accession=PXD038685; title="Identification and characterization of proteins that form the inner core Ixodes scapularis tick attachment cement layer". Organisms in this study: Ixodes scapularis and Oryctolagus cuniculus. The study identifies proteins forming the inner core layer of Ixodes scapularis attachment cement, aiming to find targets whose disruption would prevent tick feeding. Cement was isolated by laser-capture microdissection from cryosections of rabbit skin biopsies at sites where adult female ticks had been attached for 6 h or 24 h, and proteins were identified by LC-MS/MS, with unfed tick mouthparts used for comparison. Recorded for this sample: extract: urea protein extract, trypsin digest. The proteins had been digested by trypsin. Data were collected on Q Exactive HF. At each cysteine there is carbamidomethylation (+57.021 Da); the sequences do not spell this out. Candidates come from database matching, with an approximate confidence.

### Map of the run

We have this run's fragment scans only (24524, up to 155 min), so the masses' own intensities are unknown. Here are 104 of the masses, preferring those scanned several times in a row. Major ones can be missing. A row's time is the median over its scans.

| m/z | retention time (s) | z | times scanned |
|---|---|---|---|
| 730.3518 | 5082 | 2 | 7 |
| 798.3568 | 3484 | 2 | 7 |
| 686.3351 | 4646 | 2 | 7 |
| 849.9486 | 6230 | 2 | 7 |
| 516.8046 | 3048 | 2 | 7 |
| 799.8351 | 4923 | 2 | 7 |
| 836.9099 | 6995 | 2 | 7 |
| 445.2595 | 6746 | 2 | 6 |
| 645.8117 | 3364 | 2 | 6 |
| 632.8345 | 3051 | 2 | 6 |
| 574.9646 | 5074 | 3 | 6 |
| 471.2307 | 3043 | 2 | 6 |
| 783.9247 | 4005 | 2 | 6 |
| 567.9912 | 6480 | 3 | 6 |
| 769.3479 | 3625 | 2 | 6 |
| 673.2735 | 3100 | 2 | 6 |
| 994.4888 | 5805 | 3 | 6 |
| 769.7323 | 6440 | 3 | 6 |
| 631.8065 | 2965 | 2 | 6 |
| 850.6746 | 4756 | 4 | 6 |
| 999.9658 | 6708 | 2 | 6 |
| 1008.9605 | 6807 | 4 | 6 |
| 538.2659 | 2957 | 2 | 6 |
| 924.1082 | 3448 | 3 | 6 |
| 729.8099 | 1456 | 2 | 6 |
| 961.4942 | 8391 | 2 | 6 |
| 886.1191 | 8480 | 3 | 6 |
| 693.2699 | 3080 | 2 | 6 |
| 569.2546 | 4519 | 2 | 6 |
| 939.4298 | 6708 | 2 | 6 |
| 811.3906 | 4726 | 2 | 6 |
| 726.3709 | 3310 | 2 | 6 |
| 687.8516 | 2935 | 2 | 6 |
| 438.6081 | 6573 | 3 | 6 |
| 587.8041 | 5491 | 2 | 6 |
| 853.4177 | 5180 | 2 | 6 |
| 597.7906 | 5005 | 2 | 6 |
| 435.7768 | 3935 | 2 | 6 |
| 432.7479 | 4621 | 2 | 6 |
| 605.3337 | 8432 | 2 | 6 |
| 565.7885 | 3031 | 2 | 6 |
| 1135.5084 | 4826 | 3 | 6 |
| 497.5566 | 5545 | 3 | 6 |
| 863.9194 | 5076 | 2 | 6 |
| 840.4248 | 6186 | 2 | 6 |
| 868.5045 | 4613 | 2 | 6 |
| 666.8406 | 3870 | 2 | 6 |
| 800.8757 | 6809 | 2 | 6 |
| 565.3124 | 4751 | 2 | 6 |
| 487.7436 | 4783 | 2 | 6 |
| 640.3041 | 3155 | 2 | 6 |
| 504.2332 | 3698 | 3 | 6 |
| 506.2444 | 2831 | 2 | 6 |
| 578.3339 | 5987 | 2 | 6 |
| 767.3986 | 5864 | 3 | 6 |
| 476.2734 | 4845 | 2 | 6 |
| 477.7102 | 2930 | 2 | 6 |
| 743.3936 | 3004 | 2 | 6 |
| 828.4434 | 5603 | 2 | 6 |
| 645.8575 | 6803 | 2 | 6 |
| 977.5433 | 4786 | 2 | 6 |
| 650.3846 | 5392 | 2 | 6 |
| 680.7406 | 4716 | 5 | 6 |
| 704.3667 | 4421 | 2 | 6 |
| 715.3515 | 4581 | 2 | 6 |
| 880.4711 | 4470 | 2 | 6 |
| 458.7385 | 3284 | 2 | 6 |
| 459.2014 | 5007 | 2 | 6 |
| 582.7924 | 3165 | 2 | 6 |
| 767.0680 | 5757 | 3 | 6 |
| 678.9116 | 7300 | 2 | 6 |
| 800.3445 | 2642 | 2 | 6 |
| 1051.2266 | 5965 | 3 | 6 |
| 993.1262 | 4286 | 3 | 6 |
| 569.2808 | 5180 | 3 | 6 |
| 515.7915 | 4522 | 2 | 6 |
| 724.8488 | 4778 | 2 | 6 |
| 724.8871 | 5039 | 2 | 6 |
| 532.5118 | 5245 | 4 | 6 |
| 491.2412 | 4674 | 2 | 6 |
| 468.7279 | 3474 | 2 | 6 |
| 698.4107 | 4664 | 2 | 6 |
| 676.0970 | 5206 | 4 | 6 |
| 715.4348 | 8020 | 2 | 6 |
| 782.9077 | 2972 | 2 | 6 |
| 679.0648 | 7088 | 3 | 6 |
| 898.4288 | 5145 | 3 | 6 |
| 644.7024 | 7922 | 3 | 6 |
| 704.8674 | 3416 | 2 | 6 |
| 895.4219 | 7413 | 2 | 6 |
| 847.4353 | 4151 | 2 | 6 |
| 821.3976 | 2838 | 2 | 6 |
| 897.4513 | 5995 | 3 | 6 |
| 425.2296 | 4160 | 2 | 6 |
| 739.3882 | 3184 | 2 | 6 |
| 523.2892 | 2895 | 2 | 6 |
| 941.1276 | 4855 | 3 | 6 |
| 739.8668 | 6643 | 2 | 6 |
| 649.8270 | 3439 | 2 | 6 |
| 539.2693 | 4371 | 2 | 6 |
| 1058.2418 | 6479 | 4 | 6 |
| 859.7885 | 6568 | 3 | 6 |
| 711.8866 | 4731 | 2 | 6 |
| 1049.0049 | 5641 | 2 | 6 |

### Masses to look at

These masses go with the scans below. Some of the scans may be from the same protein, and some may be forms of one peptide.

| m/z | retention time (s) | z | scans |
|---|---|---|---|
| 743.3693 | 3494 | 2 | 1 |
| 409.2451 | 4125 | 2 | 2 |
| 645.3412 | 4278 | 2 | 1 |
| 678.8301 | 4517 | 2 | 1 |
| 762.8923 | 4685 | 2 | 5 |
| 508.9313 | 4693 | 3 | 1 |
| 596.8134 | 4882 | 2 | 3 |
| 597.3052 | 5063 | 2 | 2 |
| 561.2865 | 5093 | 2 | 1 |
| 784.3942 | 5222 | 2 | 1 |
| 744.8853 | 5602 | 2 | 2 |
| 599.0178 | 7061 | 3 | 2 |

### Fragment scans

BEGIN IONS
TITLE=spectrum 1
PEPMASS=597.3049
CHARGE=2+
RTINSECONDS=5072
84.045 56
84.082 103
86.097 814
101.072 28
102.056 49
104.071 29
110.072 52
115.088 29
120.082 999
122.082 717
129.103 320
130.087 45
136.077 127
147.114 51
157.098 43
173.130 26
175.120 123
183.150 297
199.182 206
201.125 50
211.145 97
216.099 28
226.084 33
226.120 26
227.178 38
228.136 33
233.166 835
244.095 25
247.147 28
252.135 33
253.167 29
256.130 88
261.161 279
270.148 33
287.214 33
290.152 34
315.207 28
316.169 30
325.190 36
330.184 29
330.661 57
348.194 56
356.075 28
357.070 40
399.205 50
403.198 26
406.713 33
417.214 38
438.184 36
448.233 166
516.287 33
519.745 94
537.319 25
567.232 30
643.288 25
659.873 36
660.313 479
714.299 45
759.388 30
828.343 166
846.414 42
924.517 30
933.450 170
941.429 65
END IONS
Peak identities: 175.120 is y1 +R, 448.233 is y3 +SW, 660.313 is y5 +PN[Deamidated], 330.661 is y5++, 759.388 is y6 +V, 846.414 is y7 +S, 933.450 is y8 +S, 261.161 is b2 +FL, 348.194 is b3 +S, 643.288 is y5-NH3, 330.184 is b3-H2O, 417.214 is b4-H2O, 516.287 is b5-H2O, 233.166 is a2, 173.130 is int(LS-CO), 201.125 is int(LS), 86.097 is imm. L/I, 120.082 is imm. F
Top hit: FLSSVPN[Deamidated]SWR
Probability: 98%

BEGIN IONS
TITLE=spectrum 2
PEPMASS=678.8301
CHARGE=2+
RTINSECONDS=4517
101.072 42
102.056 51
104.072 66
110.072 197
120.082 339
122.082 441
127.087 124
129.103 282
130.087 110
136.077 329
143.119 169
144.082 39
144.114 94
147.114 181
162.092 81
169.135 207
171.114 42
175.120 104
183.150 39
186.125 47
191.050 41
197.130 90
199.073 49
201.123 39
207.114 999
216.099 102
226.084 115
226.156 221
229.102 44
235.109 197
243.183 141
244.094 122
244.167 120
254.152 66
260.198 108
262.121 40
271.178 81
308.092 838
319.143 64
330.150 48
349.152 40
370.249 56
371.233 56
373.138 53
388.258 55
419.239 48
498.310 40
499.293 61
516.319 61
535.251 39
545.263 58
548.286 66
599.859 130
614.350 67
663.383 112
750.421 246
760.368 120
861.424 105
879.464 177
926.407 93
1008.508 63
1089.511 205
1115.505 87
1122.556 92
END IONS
Peak identities: 147.114 is y1 +K, 260.198 is y2 +L, 388.258 is y3 +Q, 516.319 is y4 +Q, 663.383 is y5 +F, 750.421 is y6 +S, 879.464 is y7 +E, 1008.508 is y8 +E, 1122.556 is y9 +N, 235.109 is b2 +SF, 349.152 is b3 +N, 129.103 is y1-H2O, 130.087 is y1-NH3, 370.249 is y3-H2O, 371.233 is y3-NH3, 498.310 is y4-H2O, 499.293 is y4-NH3, 207.114 is a2, 373.138 is int(NEE), 101.072 is imm. Q, 102.056 is imm. E, 120.082 is imm. F
Top hit: SFNEESFQQLK
Probability: 99%

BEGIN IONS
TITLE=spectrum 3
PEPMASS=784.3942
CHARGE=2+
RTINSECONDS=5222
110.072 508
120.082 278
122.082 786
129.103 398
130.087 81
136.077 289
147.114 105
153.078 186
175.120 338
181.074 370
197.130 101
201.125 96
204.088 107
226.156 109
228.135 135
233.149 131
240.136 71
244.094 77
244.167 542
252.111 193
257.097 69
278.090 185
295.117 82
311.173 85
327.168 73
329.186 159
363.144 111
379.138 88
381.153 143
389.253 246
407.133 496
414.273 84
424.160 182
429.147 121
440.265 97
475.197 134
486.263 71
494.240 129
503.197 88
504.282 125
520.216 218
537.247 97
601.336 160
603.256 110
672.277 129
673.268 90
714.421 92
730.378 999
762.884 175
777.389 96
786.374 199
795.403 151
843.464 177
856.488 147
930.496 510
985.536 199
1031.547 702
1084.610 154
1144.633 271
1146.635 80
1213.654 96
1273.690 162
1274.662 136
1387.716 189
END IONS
Peak identities: 175.120 is y1 +R, 389.253 is y3 +LT, 504.282 is y4 +D, 730.378 is y6 +PE, 843.464 is y7 +L, 930.496 is y8 +S, 1031.547 is y9 +T, 1144.633 is y10 +L, 1387.716 is y12 +NE, 181.074 is b1 +[Carbamyl]-H, 295.117 is b2 +N, 424.160 is b3 +E, 537.247 is b4 +L, 278.090 is b2-NH3, 407.133 is b3-NH3, 520.216 is b4-NH3, 153.078 is a1, 201.125 is int(SL), 244.094 is int(NE), 110.072 is imm. H
Top hit: [Carbamyl]-HNELTSLPEDLTR
Probability: 90%

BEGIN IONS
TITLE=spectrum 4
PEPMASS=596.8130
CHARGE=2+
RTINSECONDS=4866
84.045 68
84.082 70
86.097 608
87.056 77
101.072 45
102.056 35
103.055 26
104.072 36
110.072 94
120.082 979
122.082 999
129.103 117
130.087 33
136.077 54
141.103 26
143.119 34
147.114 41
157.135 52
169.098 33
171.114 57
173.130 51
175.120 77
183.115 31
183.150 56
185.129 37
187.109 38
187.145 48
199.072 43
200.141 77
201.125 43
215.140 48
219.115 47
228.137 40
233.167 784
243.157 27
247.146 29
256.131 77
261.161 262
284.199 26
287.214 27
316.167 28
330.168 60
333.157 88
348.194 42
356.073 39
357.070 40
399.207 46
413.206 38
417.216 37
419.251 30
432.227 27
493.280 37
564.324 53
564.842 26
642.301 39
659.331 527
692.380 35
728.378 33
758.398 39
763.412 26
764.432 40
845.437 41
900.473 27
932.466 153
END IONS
Compared with scan 1, the neutral mass is about 0.98 Da lighter. The peaks in common include that scan's b2, b3 and y1. Moved by the same mass, divided by the ion's charge: that scan's y5 to 659.331, y5++ to 330.168, y6 to 758.398, y7 to 845.437, y8 to 932.466.
Peak identities: 175.120 is y1 +R, 659.331 is y5, 330.168 is y5++, 758.398 is y6 +V, 845.437 is y7 +S, 932.466 is y8 +S, 261.161 is b2 +FL, 348.194 is b3 +S, 642.301 is y5-NH3, 417.216 is b4-H2O, 233.167 is a2, 169.098 is int(SV-H2O), 173.130 is int(LS-CO), 183.115 is int(LS-H2O), 187.109 is int(SV), 201.125 is int(LS), 86.097 is imm. L/I, 87.056 is imm. N, 120.082 is imm. F
Top hit: FLSSVPNSWR
Probability: 99%

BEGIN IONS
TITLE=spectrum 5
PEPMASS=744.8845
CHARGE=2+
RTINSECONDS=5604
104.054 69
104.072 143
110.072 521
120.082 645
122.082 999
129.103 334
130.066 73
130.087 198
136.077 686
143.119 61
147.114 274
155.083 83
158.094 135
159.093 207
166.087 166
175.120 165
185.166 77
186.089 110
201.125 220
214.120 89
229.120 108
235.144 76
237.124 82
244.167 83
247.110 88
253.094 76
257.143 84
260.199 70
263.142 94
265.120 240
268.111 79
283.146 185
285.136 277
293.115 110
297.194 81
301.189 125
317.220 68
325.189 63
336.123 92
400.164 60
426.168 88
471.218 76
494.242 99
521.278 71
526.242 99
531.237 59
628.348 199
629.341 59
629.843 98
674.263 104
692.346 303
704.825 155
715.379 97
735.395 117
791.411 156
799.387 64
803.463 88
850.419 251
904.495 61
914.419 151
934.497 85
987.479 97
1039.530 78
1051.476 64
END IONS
Peak identities: 147.114 is y1 +K, 803.463 is y7, 934.497 is y8 +M, 629.843 is y12++, 129.103 is y1-H2O, 130.087 is y1-NH3, 104.054 is imm. M
Top hit: ETPGGLMEVVEVTK
Probability: 75%
Next best: another sequence or form - 25%
Probable second peptide in the scan: EYFHDMFGM[Oxidation]GIK [z=2] - 260.199 is y2, 293.115 is b2, 317.220 is y3, 521.278 is y5, 799.387 is y7, 914.419 is y8, 1051.476 is y9

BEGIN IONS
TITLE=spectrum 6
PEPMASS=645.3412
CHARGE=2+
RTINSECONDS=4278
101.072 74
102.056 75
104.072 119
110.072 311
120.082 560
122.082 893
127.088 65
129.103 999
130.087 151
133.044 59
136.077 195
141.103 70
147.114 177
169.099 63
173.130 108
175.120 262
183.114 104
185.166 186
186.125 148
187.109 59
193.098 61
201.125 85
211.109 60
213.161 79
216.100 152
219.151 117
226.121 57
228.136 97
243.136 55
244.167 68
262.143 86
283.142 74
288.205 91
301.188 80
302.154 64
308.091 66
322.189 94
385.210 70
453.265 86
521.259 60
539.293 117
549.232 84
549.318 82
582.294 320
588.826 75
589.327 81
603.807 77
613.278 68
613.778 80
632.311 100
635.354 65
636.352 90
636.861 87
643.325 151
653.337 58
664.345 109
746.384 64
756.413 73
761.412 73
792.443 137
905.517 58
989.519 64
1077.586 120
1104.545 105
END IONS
Peak identities: 147.114 is y1 +K, 262.143 is y2 +D, 761.412 is y7, 989.519 is y9 +DL, 1104.545 is y10 +D, 186.125 is b2 +GK, 129.103 is y1-H2O, 130.087 is y1-NH3, 169.099 is b2-NH3, 283.142 is b3-H2O
Top hit: GKDDLSADLLDK
Probability: 90%

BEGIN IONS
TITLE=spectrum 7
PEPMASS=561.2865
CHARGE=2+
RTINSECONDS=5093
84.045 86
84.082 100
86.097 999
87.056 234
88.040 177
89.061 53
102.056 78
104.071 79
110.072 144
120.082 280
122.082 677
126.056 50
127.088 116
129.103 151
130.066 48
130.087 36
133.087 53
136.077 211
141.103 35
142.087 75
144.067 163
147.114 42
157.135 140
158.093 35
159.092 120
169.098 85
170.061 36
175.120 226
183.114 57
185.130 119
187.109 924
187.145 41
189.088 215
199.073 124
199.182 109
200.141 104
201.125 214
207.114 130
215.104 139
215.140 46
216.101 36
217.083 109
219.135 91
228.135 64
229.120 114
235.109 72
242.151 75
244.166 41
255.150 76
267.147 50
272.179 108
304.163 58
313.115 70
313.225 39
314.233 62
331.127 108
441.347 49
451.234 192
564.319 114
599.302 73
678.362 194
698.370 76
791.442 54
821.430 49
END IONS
Peak identities: 175.120 is y1 +R, 304.163 is y2 +E, 451.234 is y3 +F, 564.319 is y4 +I, 678.362 is y5 +N, 791.442 is y6 +L, 217.083 is b2 +DT, 331.127 is b3 +N, 158.093 is y1-NH3, 199.073 is b2-H2O, 313.115 is b3-H2O, 88.040 is a1, 189.088 is a2, 84.045 is imm. E-H2O, 86.097 is imm. L/I, 87.056 is imm. N, 102.056 is imm. E, 120.082 is imm. F
Top hit: DTNLNIFER
Probability: 99%

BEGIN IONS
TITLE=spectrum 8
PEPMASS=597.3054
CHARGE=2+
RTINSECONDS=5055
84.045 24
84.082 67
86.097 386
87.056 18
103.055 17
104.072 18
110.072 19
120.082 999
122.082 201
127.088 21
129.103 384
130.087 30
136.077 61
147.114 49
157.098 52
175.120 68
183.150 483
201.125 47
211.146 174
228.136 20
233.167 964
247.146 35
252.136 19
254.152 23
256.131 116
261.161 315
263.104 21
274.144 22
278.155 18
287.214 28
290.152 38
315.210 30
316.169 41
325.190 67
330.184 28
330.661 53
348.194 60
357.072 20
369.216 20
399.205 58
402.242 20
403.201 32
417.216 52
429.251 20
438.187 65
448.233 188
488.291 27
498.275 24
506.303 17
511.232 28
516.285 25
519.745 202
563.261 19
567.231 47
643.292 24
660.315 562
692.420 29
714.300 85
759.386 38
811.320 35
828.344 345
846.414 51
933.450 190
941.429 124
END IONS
The same precursor as scan 1 and at about the same time. Recurring here: that scan's b3, y1, y3, y5, y5++, y6, y7 and y8.
Peak identities: 175.120 is y1 +R, 448.233 is y3 +SW, 563.261 is y4 +N[Deamidated], 660.315 is y5 +P, 330.661 is y5++, 759.386 is y6 +V, 846.414 is y7 +S, 933.450 is y8 +S, 261.161 is b2 +FL, 348.194 is b3 +S, 643.292 is y5-NH3, 330.184 is b3-H2O, 417.216 is b4-H2O, 516.285 is b5-H2O, 233.167 is a2, 201.125 is int(LS), 86.097 is imm. L/I, 120.082 is imm. F
Top hit: FLSSVPN[Deamidated]SWR
Probability: 98%

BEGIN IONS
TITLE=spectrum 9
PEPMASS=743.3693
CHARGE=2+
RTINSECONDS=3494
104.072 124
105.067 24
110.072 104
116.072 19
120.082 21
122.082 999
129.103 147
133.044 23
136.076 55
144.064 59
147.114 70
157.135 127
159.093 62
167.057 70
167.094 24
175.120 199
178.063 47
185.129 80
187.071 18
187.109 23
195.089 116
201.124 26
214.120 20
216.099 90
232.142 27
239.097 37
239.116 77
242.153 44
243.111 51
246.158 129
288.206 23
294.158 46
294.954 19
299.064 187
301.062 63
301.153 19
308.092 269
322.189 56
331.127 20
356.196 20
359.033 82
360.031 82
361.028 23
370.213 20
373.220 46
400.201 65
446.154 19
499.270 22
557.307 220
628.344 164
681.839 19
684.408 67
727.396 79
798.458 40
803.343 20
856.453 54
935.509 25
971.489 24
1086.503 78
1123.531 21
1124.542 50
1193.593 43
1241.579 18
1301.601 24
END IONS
Peak identities: 175.120 is y1 +R, 373.220 is y3 +PT, 557.307 is y5 +PS, 628.344 is y6 +A, 856.453 is y8 +LD, 971.489 is y9 +D, 1086.503 is y10 +D, 1301.601 is y12 +SQ, 185.129 is b2 +AL, 356.196 is y3-NH3, 157.135 is a2, 331.127 is int(SQD), 446.154 is int(SQDD)
Top hit: ALSQDDLDAPSPTR
Probability: 99%

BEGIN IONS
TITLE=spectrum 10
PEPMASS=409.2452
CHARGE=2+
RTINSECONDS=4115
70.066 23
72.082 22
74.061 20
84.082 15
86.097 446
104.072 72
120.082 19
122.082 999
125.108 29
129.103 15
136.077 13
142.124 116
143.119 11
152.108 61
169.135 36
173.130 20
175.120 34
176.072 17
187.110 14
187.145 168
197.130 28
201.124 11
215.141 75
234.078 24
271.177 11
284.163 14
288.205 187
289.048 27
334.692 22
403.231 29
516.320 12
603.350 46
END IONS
Peak identities: 175.120 is y1 +R, 288.205 is y2 +L, 403.231 is y3 +D, 516.320 is y4 +L, 603.350 is y5 +S, 215.141 is b2 +LT, 271.177 is y2-NH3, 197.130 is b2-H2O, 284.163 is b3-H2O, 187.145 is a2, 74.061 is imm. T, 86.097 is imm. L/I
Top hit: LTSLDLR
Probability: 90%

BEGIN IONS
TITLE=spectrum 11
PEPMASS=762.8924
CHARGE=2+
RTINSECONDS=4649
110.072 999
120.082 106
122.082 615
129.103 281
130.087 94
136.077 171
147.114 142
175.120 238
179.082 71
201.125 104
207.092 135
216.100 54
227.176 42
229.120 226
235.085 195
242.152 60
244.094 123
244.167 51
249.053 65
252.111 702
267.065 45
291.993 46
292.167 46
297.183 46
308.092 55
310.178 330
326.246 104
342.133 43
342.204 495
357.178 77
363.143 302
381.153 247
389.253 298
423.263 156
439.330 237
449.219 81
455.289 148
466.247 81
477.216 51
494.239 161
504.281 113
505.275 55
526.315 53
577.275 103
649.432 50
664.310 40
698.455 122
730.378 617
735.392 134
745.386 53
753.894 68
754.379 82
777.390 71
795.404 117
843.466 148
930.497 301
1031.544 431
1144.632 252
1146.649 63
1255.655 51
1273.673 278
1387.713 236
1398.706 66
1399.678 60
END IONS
Against scan 3, the neutral mass is about 43.00 Da lighter. Shared peaks include scan 3's y3, y4, y6, y7, y8, y9, y10 and y12. Shifted by that mass: scan 3's b2 to 252.111, b3 to 381.153, b4 to 494.239.
Peak identities: 175.120 is y1 +R, 389.253 is y3 +LT, 504.281 is y4 +D, 730.378 is y6 +PE, 843.466 is y7 +L, 930.497 is y8 +S, 1031.544 is y9 +T, 1144.632 is y10 +L, 1273.673 is y11 +E, 1387.713 is y12 +N, 252.111 is b2 +HN, 381.153 is b3 +E, 494.239 is b4 +L, 795.404 is b7 +TSL, 357.178 is y6-NH3++, 1255.655 is y11-H2O, 235.085 is b2-NH3, 363.143 is b3-H2O, 477.216 is b4-NH3, 577.275 is b5-H2O, 664.310 is b6-H2O, 777.390 is b7-H2O, 466.247 is a4, 754.379 is parent-NH3++, 201.125 is int(SL), 216.100 is int(NE-CO), 229.120 is int(DL), 244.094 is int(NE), 342.133 is int(PED), 110.072 is imm. H
Top hit: HNELTSLPEDLTR
Probability: 99%

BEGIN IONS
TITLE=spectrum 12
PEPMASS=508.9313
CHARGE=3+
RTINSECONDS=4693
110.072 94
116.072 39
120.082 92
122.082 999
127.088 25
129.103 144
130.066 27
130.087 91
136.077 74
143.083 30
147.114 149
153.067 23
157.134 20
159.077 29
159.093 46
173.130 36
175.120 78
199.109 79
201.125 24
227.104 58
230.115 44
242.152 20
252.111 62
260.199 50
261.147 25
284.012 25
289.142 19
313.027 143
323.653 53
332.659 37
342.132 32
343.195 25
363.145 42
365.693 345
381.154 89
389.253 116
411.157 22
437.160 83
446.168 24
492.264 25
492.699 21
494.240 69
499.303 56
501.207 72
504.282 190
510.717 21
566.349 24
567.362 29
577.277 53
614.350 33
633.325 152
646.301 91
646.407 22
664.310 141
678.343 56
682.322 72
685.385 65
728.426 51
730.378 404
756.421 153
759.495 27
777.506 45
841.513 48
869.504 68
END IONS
The same neutral mass as scan 11, at another charge. Recurring here: scan 11's b2, b3, b4, y1, y3, y4 and y6.
Peak identities: 175.120 is y1 +R, 389.253 is y3 +LT, 504.282 is y4 +D, 633.325 is y5 +E, 730.378 is y6 +P, 365.693 is y6++, 252.111 is b2 +HN, 381.154 is b3 +E, 494.240 is b4 +L, 682.322 is b6 +TS, 363.145 is b3-H2O, 577.277 is b5-H2O, 289.142 is b5-H2O++, 664.310 is b6-H2O, 332.659 is b6-H2O++, 342.132 is int(PED), 110.072 is imm. H
Top hit: HNELTSLPEDLTR
Probability: 99%

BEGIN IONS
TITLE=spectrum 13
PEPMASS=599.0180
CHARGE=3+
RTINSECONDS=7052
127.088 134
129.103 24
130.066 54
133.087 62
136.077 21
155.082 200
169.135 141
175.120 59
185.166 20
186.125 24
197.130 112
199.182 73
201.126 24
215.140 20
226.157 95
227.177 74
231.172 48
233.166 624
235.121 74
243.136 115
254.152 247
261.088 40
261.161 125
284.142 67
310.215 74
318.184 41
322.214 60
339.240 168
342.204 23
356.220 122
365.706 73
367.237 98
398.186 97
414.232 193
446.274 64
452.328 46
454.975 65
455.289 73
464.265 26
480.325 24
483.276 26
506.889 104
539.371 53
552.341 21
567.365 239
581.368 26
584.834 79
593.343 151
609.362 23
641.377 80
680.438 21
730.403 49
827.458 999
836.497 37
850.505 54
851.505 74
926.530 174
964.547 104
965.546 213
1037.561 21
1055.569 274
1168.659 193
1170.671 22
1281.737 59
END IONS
Peak identities: 175.120 is y1 +R, 446.274 is y4 +ASL, 593.343 is y5 +F, 730.403 is y6 +H, 365.706 is y6++, 827.458 is y7 +P, 414.232 is y7++, 926.530 is y8 +V, 1055.569 is y9 +E, 1168.659 is y10 +L, 584.834 is y10++, 1281.737 is y11 +I, 641.377 is y11++, 261.161 is b2 +FL, 318.184 is b3 +G, 1037.561 is y9-H2O, 851.505 is b8-H2O, 233.166 is a2, 127.088 is int(GP-CO), 155.082 is int(GP), 169.135 is int(PV-CO), 197.130 is int(PV), 199.182 is int(IL-CO), 201.126 is int(SL), 215.140 is int(LE-CO), 227.177 is int(IL), 235.121 is int(PH), 243.136 is int(LE), 254.152 is int(GPV), 310.215 is int(PVI), 342.204 is int(LEV), 356.220 is int(ILE), 367.237 is int(LGPV), 455.289 is int(VILE), 552.341 is int(PVILE)
Top hit: FLGPVILEVPHFASLR
Probability: 99%

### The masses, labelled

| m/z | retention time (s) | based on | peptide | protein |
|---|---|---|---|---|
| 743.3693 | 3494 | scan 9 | ALSQDDLDAPSPTR | Putative ankyrin (A0A4D5RP93) |
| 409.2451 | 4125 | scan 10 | LTSLDLR | Putative extracellular matrix protein slit (A0A4D5S0L0) |
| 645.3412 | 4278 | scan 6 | GKDDLSADLLDK | Putative ankyrin (A0A4D5RP93) |
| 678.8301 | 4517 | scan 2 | SFNEESFQQLK | Putative extracellular matrix protein slit (A0A4D5S0L0) |
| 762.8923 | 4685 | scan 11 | HNELTSLPEDLTR | Putative extracellular matrix protein slit (A0A4D5S0L0) |
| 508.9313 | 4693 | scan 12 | HNELTSLPEDLTR | Putative extracellular matrix protein slit (A0A4D5S0L0) |
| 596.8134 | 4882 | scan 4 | FLSSVPNSWR | Putative extracellular matrix protein slit (A0A4D5S0L0) |
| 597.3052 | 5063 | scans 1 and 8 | FLSSVPN[Deamidated]SWR | Putative extracellular matrix protein slit (A0A4D5S0L0) |
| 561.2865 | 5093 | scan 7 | DTNLNIFER | Putative extracellular matrix protein slit (A0A4D5S0L0) |
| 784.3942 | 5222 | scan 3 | [Carbamyl]-HNELTSLPEDLTR | Putative extracellular matrix protein slit (A0A4D5S0L0) |
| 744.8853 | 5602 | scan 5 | ETPGGLMEVVEVTK (uncertain) | Putative ankyrin (A0A4D5RP93), if the peptide is right |
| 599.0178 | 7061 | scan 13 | FLGPVILEVPHFASLR | Putative ankyrin (A0A4D5RP93) |

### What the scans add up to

- Scans 1, 2, 3, 4, 7, 8, 10, 11 and 12: 5 peptides of Putative extracellular matrix protein slit (A0A4D5S0L0). These scans cover residues 191-199, 209-228, 245-255 and 277-286 of its 312 residues.
- Scans 6, 9 and 13: 3 peptides of Putative ankyrin (A0A4D5RP93). These scans cover residues 1004-1019, 2247-2258 and 2354-2367 of its 2615 residues. Scan 5 may belong here too.